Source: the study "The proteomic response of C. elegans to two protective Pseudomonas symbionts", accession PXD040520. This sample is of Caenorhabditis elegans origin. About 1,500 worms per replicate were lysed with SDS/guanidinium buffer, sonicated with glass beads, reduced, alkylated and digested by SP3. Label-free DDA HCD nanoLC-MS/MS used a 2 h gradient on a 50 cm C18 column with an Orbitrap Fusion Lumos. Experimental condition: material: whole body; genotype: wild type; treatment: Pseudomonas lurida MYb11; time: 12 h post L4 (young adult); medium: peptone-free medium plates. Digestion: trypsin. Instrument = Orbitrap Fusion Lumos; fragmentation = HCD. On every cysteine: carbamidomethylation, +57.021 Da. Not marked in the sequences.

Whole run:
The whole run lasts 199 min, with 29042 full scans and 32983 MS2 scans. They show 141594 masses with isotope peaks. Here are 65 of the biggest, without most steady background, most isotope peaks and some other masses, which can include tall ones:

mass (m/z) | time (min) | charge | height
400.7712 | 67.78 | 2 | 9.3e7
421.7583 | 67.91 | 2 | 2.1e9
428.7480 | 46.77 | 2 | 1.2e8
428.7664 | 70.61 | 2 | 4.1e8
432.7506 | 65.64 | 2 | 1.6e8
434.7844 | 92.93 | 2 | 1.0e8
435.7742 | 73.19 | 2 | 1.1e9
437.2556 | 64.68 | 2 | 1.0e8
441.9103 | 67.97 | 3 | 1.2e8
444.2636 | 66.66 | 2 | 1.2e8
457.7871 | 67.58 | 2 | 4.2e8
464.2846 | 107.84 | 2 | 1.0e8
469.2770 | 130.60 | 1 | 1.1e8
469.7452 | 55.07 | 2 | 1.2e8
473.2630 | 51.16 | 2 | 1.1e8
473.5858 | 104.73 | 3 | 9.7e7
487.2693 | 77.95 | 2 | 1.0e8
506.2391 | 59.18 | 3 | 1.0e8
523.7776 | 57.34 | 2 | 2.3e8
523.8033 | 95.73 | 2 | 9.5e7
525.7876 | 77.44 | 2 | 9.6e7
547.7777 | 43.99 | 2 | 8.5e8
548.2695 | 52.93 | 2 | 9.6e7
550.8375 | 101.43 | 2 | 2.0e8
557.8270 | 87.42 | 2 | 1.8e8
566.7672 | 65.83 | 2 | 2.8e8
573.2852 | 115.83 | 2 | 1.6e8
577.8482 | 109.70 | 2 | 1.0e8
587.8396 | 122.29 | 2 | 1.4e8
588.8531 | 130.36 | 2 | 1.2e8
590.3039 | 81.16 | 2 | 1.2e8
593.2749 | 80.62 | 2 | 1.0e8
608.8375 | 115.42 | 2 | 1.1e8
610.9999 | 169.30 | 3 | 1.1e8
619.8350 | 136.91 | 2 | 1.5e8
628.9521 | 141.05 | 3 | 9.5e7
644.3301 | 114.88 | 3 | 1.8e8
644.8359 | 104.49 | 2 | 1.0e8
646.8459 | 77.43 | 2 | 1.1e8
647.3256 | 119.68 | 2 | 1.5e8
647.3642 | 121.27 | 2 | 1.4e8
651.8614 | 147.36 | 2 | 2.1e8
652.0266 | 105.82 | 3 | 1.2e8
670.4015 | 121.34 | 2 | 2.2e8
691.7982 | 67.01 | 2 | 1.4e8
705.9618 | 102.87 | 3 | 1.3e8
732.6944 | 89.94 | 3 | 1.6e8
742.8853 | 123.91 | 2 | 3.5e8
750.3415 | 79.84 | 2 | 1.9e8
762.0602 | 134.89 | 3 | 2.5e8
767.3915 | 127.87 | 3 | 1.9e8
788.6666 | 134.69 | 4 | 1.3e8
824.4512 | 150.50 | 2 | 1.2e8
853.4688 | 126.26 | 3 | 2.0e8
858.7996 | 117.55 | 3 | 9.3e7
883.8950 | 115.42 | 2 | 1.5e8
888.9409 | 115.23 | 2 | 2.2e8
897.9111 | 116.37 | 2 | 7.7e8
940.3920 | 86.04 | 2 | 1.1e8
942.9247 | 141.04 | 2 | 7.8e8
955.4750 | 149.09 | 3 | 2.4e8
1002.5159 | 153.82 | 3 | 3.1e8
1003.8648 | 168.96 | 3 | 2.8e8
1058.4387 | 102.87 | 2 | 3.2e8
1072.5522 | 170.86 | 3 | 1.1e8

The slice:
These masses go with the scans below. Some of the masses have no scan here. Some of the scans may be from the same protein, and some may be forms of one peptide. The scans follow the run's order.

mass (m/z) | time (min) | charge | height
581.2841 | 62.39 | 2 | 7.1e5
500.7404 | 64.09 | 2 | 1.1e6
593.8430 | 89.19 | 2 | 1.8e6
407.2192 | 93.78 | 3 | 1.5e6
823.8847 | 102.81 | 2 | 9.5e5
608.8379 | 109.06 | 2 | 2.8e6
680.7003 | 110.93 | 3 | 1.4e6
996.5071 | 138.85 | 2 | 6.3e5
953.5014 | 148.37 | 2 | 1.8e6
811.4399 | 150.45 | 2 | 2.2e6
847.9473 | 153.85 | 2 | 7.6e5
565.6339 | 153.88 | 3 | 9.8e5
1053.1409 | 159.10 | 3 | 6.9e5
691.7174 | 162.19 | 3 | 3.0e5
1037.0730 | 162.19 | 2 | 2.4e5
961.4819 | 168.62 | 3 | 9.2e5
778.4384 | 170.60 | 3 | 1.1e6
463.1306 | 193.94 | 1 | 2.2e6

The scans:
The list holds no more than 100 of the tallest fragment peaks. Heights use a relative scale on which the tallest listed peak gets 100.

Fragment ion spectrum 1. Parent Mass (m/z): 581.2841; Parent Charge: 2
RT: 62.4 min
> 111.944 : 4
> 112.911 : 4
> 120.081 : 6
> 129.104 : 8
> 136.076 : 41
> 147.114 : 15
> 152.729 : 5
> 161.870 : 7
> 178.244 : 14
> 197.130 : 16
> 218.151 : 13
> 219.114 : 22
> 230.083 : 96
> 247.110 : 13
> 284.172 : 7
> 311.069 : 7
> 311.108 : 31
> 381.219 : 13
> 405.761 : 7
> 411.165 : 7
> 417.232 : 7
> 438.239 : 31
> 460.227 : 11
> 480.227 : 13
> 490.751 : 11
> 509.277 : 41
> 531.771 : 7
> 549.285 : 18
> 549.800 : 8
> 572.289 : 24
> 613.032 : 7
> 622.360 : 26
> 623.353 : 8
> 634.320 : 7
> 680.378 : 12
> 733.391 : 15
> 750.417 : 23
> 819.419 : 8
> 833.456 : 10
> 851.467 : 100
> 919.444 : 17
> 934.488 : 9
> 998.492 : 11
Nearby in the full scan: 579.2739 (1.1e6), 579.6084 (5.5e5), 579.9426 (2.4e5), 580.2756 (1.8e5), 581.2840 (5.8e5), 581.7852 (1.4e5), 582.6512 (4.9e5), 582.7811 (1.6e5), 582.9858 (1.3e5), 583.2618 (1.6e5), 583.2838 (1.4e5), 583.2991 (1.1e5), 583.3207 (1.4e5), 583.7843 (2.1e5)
Explained peaks:
ion	m/z
y8+	851.467
y5+	509.277
immonium Y	136.076
y4+	438.239
b2+	311.108
y6+	622.360
precursor-H2O++	572.289
y7+	750.417
precursor-CH4SO++	549.285
y1+	147.114
y7-NH3+	733.391
y2+	218.151
y3+	381.219
b2-CH4SO+	247.110
y9-H2O++	490.751
y9+	998.492
y8-H2O+	833.456
y1-H2O+	129.104
y8-H2O++	417.232
Proposed sequence: YM[+15.9949]TQIAGYAK (almost certain)
Source protein: Carboxypeptidase (ctsa-2, Q94269)

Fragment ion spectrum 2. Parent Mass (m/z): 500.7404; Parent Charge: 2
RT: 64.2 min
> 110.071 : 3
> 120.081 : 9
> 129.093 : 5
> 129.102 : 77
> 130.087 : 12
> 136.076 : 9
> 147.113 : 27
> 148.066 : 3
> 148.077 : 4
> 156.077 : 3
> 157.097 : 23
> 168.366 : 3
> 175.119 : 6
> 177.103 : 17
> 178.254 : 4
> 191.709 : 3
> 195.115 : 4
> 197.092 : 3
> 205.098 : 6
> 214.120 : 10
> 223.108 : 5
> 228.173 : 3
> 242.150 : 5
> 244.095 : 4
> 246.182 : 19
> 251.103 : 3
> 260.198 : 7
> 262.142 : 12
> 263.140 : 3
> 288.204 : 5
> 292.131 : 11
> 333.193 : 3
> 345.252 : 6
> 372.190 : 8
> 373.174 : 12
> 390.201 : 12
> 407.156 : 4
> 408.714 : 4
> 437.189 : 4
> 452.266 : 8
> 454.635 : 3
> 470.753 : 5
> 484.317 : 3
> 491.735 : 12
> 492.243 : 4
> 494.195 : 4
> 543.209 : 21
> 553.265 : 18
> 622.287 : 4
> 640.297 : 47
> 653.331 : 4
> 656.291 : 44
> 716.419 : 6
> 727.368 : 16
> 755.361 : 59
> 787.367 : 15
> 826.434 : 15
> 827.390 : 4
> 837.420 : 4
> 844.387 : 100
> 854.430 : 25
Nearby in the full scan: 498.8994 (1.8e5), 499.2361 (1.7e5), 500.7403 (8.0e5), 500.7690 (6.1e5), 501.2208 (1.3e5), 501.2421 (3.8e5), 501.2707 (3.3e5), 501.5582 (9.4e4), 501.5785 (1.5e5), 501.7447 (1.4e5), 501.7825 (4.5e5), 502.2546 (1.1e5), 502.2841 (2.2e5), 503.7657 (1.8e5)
Explained peaks:
ion	m/z
y7+	844.387
a2+	129.102
y5+	640.297
y1+	147.113
b2+	157.097
y4+	553.265
internal-GF-CO	177.103
y6+	787.367
y3-NH3+	373.174
y3+	390.201
y1-NH3+	130.087
precursor-H2O++	491.735
y2+	262.142
internal-YQ	292.131
b3+	214.120
immonium F	120.081
immonium Y	136.076
y3-H2O+	372.190
internal-GF	205.098
internal-SY-CO	223.108
internal-YQD	407.156
internal-QD	244.095
internal-SYQD	494.195
y5-H2O+	622.287
internal-SY	251.103
Proposed sequence: GVGFSYQDK (almost certain)
Source protein: Carboxypeptidase (ctsa-2, Q94269)

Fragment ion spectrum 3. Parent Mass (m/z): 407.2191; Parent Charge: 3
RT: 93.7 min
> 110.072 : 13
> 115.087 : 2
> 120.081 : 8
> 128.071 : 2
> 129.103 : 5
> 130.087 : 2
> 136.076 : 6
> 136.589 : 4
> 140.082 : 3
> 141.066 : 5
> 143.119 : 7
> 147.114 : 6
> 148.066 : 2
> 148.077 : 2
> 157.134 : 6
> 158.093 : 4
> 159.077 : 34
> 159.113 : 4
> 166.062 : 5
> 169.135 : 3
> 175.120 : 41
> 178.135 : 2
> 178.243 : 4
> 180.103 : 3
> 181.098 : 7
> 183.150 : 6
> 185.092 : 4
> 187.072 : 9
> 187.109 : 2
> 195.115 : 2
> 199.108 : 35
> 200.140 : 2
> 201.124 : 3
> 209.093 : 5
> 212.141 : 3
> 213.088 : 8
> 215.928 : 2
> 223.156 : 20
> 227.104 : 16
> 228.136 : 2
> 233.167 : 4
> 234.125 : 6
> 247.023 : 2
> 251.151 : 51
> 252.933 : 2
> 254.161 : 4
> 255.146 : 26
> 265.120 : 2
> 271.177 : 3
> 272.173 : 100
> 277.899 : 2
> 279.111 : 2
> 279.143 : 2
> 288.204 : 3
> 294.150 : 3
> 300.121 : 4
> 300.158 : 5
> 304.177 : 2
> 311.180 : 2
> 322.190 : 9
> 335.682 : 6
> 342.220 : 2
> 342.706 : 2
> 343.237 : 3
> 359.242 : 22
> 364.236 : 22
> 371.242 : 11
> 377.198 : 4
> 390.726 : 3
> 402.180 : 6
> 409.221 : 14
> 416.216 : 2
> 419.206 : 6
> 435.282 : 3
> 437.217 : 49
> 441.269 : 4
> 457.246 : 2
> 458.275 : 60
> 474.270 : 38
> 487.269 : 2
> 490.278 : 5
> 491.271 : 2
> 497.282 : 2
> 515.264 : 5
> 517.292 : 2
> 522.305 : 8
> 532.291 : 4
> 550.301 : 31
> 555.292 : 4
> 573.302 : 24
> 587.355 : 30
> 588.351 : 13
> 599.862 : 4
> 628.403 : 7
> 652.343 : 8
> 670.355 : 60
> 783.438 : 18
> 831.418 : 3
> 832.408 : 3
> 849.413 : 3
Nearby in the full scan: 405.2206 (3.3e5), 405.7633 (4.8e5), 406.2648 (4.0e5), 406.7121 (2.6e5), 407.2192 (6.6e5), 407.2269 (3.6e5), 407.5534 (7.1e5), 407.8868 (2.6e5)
Explained peaks:
ion	m/z
y2+	272.173
y6+	670.355
y4+	458.275
internal-LH	251.151
b4+	437.217
y1+	175.120
a2+	159.077
b5+	550.301
y2-NH3+	255.146
y5+	573.302
internal-LHI	364.236
internal-LH-CO	223.156
y7+	783.438
a4+	409.221
immonium H	110.072
y3+	371.242
internal-ALH	322.190
b2+	187.072
internal-PD	213.088
y6-H2O+	652.343
a5+	522.305
b4-H2O+	419.206
y6++	335.682
b3+	300.158
internal-PDS	300.121
b5-H2O+	532.291
y2-H2O+	254.161
y1-NH3+	158.093
y5-H2O+	555.292
internal-PD-CO	185.092
y2++	136.589
internal-SV-CO	159.113
b8+	849.413
y9++	517.292
internal-SV	187.109
Proposed sequence: DALHIPDSVPR (almost certain)
Source protein: Carboxypeptidase (ctsa-2, Q94269)

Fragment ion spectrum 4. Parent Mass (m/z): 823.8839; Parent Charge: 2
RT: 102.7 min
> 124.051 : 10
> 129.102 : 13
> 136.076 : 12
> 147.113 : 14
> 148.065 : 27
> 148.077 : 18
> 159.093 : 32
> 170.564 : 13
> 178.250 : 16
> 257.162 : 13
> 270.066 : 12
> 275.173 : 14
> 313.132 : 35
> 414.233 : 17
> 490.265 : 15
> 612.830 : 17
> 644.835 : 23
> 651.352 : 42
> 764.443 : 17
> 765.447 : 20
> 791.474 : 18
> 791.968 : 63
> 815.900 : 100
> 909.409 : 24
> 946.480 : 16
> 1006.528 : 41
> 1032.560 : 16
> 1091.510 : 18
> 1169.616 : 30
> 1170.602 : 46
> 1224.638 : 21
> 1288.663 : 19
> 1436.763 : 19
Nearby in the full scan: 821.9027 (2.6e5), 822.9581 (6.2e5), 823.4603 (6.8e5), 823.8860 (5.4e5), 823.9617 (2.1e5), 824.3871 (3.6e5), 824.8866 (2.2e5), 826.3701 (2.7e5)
Explained peaks:
ion	m/z
y6+	651.352
y10+	1006.528
b3-H2O+	313.132
immonium W	159.093
y11+	1169.616
y7+	764.443
y2+	275.173
y1+	147.113
y2-H2O+	257.162
y1-H2O+	129.102
immonium Y	136.076
Proposed sequence: GSWM[+15.9949]YGGQIGGYVQK (highly likely)
Source protein: Carboxypeptidase (ctsa-2, Q94269)

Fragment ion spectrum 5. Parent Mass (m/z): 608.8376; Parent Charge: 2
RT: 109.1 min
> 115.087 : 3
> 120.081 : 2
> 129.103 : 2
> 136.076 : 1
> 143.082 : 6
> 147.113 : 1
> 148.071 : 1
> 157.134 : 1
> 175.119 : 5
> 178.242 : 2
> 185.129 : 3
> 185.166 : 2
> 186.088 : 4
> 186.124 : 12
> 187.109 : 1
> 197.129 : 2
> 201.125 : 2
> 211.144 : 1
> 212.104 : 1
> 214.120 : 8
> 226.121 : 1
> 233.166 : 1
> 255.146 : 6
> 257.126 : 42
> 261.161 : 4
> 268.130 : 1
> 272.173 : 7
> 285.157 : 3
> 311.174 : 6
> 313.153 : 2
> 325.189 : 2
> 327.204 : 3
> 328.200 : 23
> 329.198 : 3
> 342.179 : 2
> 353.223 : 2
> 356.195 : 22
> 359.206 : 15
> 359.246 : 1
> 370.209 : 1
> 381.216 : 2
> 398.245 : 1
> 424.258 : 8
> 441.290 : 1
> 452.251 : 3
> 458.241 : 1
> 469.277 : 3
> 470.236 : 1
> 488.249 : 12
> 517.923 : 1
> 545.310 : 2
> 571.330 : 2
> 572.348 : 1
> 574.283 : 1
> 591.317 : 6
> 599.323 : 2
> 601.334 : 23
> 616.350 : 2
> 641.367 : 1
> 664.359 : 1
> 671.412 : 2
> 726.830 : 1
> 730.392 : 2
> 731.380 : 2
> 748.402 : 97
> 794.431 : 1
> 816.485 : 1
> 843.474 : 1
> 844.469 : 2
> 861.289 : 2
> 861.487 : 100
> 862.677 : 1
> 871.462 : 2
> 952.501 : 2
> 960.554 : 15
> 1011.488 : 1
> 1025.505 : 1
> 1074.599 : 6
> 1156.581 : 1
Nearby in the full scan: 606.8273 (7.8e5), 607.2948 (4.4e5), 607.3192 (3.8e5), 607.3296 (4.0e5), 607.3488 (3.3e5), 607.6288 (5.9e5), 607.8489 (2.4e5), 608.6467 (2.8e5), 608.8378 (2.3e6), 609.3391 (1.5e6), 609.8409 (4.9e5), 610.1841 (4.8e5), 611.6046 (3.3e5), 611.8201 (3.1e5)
Explained peaks:
ion	m/z
y7+	861.487
y6+	748.402
b3+	257.126
a4+	328.200
y5+	601.334
b4+	356.195
y3+	359.206
y8+	960.554
internal-NV-CO	186.124
y4+	488.249
internal-NV	214.120
y2+	272.173
b2+	143.082
y2-NH3+	255.146
y9+	1074.599
y1+	175.119
internal-AN	186.088
internal-LF	261.161
internal-NVL	327.204
internal-ANV	285.157
b5-NH3+	452.251
a2+	115.087
b5+	469.277
y3-NH3+	342.179
immonium F	120.081
y6-H2O+	730.392
b6-NH3+	599.323
b6+	616.350
y6-NH3+	731.380
y7-H2O+	843.474
internal-ANVL	398.245
internal-LF-CO	233.166
y4-H2O+	470.236
Proposed sequence: AANVLFLESPR (about even); alternatively AANVIFLESPR (about even)
Source protein: Carboxypeptidase (ctsa-2, Q94269)

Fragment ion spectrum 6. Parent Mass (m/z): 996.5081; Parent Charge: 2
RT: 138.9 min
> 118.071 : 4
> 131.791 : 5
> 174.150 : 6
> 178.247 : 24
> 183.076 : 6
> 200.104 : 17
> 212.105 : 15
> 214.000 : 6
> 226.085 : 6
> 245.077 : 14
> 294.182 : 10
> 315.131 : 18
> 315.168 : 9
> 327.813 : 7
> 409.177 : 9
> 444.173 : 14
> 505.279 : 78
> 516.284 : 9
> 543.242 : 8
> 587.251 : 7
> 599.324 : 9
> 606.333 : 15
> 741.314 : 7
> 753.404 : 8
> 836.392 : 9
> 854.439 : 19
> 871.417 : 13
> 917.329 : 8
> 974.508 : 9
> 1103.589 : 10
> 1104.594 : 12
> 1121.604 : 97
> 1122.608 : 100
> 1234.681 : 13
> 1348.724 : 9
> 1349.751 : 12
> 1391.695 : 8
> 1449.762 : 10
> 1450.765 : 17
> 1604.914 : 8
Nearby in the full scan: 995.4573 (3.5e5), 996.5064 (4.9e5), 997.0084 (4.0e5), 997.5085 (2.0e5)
Explained peaks:
ion	m/z
y10+ isotope	1122.608
y10+	1121.604
y4+	505.279
y7+	854.439
b3+	315.131
b2+	200.104
y13+ isotope	1450.765
y5+	606.333
internal-PN	212.105
internal-DE	245.077
b4+	444.173
y11+	1234.681
b8+	871.417
y10-H2O+ isotope	1104.594
y10-H2O+	1103.589
y13+	1449.762
y2+	294.182
y12+	1348.724
internal-VTN	315.168
internal-PGLTF	516.284
y6+	753.404
b5+	543.242
b7-NH3+	741.314
b2-NH3+	183.076
Proposed sequence: AQDEVTNLPGLTFTPNFK (almost certain)
Source protein: Carboxypeptidase (ctsa-2, Q94269)

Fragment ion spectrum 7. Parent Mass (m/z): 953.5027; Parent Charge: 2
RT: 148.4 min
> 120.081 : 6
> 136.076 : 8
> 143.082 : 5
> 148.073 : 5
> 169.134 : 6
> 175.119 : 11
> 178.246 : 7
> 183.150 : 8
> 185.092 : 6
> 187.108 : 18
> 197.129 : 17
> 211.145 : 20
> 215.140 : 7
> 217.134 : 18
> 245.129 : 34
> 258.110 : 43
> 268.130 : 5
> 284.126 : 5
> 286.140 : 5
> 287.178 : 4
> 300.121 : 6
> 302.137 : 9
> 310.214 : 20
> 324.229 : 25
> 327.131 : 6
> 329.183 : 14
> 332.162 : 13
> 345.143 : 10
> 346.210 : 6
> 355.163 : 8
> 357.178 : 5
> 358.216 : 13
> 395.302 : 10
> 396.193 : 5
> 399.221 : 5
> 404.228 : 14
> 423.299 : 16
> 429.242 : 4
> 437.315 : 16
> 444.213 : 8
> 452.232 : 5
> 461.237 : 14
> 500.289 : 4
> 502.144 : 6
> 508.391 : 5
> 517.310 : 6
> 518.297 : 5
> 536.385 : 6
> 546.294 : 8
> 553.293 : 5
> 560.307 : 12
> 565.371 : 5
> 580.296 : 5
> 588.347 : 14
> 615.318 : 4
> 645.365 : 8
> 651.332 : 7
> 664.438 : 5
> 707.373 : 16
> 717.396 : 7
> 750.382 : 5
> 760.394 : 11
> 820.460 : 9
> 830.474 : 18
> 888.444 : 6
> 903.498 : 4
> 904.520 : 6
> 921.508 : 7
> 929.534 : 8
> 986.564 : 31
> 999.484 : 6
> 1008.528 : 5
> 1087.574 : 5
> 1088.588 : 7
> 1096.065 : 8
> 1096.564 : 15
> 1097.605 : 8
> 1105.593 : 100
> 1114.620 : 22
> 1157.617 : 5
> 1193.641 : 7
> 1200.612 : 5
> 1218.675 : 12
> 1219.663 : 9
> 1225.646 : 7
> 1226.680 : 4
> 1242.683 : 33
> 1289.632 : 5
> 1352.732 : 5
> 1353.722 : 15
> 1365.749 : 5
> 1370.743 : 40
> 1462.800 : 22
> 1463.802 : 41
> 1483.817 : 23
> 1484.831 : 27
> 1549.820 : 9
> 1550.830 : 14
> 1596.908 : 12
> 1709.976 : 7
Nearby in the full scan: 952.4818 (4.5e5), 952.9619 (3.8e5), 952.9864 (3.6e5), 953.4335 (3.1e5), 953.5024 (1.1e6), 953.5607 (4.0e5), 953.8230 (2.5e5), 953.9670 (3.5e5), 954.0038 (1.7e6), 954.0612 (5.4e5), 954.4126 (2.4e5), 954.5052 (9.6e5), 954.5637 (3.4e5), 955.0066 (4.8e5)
Explained peaks:
ion	m/z
y10+	1105.593
b3+	258.110
y13+	1462.800
y6+	707.373
y4+	461.237
y14+ isotope	1550.830
y3-NH3+	329.183
internal-PFL	358.216
internal-SPF	332.162
y11+	1218.675
y5+	560.307
y7+	820.460
y14+	1549.820
internal-DVS	302.137
internal-PSTLF	546.294
internal-PSTLFV	645.365
b5+	444.213
y8+	921.508
y3+	346.210
immonium F	120.081
y10-H2O+	1087.574
y12+	1365.749
internal-ADV	286.140
b2+	143.082
internal-DVS-H2O	284.126
b4+	357.178
y8-H2O+	903.498
Proposed sequence: AADVSPFLPSTLFVDQAK (almost certain)
Source protein: Carboxypeptidase (ctsa-2, Q94269)

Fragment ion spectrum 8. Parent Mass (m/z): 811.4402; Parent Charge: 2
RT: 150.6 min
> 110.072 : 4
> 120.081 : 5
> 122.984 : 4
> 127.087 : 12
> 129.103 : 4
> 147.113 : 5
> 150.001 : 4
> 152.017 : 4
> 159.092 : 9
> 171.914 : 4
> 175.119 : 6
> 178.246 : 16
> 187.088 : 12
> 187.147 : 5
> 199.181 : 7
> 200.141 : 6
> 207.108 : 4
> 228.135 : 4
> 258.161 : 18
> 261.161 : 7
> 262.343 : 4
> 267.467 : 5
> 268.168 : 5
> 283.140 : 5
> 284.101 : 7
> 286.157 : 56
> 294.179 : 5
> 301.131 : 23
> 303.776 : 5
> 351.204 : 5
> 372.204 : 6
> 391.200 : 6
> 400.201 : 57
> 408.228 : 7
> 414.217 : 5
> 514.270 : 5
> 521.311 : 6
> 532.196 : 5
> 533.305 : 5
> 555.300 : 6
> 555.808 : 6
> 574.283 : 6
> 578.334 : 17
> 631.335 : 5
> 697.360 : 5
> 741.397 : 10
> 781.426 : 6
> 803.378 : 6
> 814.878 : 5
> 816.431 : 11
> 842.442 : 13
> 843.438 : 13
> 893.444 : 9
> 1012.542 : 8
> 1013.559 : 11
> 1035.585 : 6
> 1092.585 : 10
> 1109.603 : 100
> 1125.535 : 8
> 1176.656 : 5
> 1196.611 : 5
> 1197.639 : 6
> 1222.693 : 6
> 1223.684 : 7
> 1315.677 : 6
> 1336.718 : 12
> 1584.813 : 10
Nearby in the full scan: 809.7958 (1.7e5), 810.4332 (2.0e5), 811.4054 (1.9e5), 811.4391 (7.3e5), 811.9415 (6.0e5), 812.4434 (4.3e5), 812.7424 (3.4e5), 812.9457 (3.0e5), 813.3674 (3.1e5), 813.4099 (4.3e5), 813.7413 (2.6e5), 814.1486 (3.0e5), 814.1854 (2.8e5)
Explained peaks:
ion	m/z
y10+	1109.603
b3+	400.201
b2+	286.157
internal-WN	301.131
a2+	258.161
y5+	578.334
y7+ isotope	843.438
y7+	842.442
y12+	1336.718
y6+	741.397
y10-NH3+	1092.585
immonium W	159.092
y9+	1012.542
y3+	408.228
y11+	1222.693
y4+	521.311
y10++	555.300
internal-NL-CO	200.141
y3-NH3+	391.200
b11-NH3+	1197.639
a3+	372.204
internal-LPG	268.168
y2+	294.179
immonium F	120.081
internal-WNL	414.217
y1+	147.113
internal-NL	228.135
y1-H2O+	129.103
Proposed sequence: VWNLPGITYGLNFK (almost certain)
Source protein: Carboxypeptidase (ctsa-2, Q94269)

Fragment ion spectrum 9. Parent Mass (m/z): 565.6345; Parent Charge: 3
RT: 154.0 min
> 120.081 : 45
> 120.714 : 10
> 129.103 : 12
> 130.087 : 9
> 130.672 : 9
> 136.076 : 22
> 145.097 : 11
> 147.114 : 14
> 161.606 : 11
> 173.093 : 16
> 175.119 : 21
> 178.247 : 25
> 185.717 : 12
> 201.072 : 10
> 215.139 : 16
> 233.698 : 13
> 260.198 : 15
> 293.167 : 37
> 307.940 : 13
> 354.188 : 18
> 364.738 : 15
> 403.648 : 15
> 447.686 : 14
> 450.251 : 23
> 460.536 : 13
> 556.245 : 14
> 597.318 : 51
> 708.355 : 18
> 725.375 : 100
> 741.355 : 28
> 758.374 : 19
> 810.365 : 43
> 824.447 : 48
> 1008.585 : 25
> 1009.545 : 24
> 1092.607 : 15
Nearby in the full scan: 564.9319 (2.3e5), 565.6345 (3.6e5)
Explained peaks:
ion	m/z
y5+	725.375
y4+	597.318
y6+	824.447
immonium F	120.081
y3+	450.251
y1+	175.119
b8+	758.374
y5-NH3+	708.355
b2+	173.093
b6-H2O+	556.245
a2+	145.097
Proposed sequence: TATDNALALVQFFQR (almost certain)
Source protein: Carboxypeptidase (ctsa-2, Q94269)

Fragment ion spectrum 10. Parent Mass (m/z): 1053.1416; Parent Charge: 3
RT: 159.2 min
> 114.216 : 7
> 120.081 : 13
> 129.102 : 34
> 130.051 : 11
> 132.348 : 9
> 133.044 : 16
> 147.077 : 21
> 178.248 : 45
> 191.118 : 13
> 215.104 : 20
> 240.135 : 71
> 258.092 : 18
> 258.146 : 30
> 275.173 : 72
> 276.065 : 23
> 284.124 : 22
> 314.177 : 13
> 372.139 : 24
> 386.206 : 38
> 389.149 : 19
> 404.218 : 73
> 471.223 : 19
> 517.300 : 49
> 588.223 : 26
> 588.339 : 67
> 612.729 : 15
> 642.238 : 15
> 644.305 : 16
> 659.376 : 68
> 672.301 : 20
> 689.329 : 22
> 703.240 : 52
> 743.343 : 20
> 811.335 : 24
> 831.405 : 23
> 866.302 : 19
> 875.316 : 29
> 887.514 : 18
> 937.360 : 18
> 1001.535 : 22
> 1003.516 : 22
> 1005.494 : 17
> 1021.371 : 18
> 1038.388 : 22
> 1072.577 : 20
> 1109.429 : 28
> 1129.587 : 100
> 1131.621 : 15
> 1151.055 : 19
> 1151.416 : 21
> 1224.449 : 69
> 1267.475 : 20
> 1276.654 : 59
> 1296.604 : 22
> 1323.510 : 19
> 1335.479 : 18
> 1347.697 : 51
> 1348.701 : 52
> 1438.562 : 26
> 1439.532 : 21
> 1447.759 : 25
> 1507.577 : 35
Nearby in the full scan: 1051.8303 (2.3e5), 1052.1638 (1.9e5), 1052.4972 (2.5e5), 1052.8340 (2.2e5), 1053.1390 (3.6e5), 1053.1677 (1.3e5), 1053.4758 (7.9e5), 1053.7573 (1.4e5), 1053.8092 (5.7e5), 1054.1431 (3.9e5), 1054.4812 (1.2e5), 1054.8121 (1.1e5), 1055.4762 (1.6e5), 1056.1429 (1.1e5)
Explained peaks:
ion	m/z
y11+	1129.587
y3+	404.218
y2+	275.173
b11+	1224.449
y6+	659.376
y5+	588.339
y12+	1276.654
y13+ isotope	1348.701
internal-PCNSED	703.240
y13+	1347.697
y4+	517.300
y3-H2O+	386.206
y2-NH3+	258.146
b8+	875.316
b10+	1109.429
b13+	1438.562
internal-DC	276.065
b9+	1038.388
y9+	1001.535
y1+	147.077
y10+	1072.577
internal-DV	215.104
internal-DCL	389.149
b12+	1323.510
b9-NH3+	1021.371
internal-PC	258.092
immonium C(cam)	133.044
immonium F	120.081
y1-NH3+	130.051
Proposed sequence: TAPCNSEDYADVDCLVAFGADNIAAIEKQ (almost certain)
Source protein: UPF0375 protein ule-4 (ule-4, O62053)

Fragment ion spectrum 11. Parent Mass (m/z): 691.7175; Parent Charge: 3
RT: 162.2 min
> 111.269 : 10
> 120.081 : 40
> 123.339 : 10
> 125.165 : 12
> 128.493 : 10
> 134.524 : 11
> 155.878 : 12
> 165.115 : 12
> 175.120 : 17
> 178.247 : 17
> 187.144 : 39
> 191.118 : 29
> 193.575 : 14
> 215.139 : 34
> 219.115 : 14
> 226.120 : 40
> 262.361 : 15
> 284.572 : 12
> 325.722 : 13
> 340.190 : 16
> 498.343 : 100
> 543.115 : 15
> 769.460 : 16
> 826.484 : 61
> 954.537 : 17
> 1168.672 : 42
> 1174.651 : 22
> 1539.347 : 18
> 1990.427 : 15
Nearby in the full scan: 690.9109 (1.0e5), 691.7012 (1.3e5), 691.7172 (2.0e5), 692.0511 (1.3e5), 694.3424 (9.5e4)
Explained peaks:
ion	m/z
y4+	498.343
y8+	826.484
y11+	1168.672
immonium F	120.081
internal-LT-CO	187.144
internal-LT	215.139
a2+	191.118
y9+	954.537
y1+	175.120
internal-PEL	340.190
y7+	769.460
b2+	219.115
Proposed sequence: AFFTPELVLTQGGVDPLLR (highly likely)
Source protein: Peroxidasin homolog pxn-1 (pxn-1, Q1ENI8)

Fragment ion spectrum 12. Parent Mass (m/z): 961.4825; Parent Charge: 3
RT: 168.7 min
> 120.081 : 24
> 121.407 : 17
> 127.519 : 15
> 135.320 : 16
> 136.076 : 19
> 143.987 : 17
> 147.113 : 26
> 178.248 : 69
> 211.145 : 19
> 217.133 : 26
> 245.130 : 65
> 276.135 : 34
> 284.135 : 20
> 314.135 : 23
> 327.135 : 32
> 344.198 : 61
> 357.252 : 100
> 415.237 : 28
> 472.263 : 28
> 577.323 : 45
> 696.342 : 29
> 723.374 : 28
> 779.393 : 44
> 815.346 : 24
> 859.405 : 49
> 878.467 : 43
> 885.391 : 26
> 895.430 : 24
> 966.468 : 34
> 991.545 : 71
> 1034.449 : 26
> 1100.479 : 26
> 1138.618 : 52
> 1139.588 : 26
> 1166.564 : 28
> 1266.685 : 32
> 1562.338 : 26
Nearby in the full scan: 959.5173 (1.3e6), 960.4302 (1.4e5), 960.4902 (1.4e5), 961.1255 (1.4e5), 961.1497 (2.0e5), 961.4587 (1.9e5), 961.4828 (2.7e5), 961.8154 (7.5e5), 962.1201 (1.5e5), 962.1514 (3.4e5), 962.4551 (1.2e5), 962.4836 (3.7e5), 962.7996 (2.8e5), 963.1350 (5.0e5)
Explained peaks:
ion	m/z
y3+	357.252
y9+	991.545
internal-PVF	344.198
y10+	1138.618
b6+	859.405
y7+	779.393
y8+	878.467
internal-FQ	276.135
b2+	327.135
y11+	1266.685
b5+	696.342
y1+	147.113
immonium F	120.081
internal-PDT	314.135
internal-PL	211.145
immonium Y	136.076
Proposed sequence: YYIQQYPDTTPVFQFLVDSGYPLK (highly likely)
Source protein: Carboxypeptidase (ctsa-2, Q94269)

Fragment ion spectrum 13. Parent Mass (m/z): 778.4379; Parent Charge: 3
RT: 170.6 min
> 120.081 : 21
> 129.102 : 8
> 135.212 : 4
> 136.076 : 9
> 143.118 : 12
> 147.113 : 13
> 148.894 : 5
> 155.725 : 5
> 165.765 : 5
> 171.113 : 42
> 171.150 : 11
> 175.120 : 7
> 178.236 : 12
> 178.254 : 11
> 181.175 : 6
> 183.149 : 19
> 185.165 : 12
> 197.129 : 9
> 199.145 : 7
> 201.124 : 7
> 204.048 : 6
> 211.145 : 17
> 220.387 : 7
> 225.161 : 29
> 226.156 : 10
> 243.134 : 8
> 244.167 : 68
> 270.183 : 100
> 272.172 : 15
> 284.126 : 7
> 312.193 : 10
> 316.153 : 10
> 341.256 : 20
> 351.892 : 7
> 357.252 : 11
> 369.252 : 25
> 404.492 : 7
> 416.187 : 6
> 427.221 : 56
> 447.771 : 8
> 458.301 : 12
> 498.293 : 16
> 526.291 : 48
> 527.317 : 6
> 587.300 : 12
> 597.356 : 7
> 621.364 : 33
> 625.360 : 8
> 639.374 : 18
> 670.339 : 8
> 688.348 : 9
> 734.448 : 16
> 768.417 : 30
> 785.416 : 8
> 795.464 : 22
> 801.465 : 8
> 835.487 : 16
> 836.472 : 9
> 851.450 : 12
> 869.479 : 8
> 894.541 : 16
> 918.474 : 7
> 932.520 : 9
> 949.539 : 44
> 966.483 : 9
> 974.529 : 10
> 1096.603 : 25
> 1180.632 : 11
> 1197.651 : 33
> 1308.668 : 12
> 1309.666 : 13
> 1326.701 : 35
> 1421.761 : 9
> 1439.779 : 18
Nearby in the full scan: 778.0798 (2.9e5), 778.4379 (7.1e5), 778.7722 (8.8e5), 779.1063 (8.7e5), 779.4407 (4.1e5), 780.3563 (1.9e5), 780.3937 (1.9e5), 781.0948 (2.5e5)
Explained peaks:
ion	m/z
b3+	270.183
y2+	244.167
internal-PITD	427.221
internal-PITDV	526.291
y8+	949.539
b2+	171.113
y11+	1326.701
y10+	1197.651
y5+	621.364
y9+	1096.603
b4+	369.252
b8+	795.464
immonium F	120.081
a4+	341.256
internal-PI-CO	183.149
y12+	1439.779
internal-PITDVI	639.374
internal-PI	211.145
y7+	835.487
y6+	734.448
b9+	894.541
y11-NH3+	1309.666
y1+	147.113
y4+	458.301
a2+	143.118
y10-NH3+	1180.632
internal-VV-CO	171.150
y3+	357.252
y2-H2O+	226.156
y17-NH3++	974.529
internal-PIT	312.193
internal-TDV	316.153
immonium Y	136.076
internal-VP	197.129
y8-NH3+	932.520
y12-H2O+	1421.761
y1-H2O+	129.102
internal-IE	243.134
internal-VV	199.145
Proposed sequence: VAVVPITDVIETFNTLYTLPK (almost certain)
Source protein: FErroChelatase-Like (fecl-1, G5EBW5)

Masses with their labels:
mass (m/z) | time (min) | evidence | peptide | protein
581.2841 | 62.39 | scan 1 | YM[+15.9949]TQIAGYAK | ctsa-2
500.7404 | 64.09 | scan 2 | GVGFSYQDK | ctsa-2
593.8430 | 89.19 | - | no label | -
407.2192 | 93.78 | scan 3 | DALHIPDSVPR | ctsa-2
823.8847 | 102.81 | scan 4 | GSWM[+15.9949]YGGQIGGYVQK | ctsa-2
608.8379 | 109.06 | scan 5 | AANVLFLESPR (I or L uncertain) | ctsa-2
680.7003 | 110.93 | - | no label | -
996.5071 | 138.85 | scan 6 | AQDEVTNLPGLTFTPNFK | ctsa-2
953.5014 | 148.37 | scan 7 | AADVSPFLPSTLFVDQAK | ctsa-2
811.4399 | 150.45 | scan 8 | VWNLPGITYGLNFK | ctsa-2
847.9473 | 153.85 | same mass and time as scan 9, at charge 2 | TATDNALALVQFFQR | ctsa-2
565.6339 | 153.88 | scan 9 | TATDNALALVQFFQR | ctsa-2
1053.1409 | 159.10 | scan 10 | TAPCNSEDYADVDCLVAFGADNIAAIEKQ | ule-4
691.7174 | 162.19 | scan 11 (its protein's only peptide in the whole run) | AFFTPELVLTQGGVDPLLR | pxn-1 (rests on one peptide)
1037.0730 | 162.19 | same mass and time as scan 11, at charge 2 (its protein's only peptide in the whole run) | AFFTPELVLTQGGVDPLLR | pxn-1 (rests on one peptide)
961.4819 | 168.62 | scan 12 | YYIQQYPDTTPVFQFLVDSGYPLK | ctsa-2
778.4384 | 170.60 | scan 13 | VAVVPITDVIETFNTLYTLPK | fecl-1
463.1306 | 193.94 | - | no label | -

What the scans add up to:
- Scans 1, 2, 3, 4, 5, 6, 7, 8, 9 and 12: 10 peptides of Carboxypeptidase (ctsa-2, Q94269). These scans cover residues 114-124, 146-160, 417-440, 577-590, 998-1007, 1131-1148, 1440-1457, 1764-1772, 2014-2024 and 2092-2106 of its 2314 residues.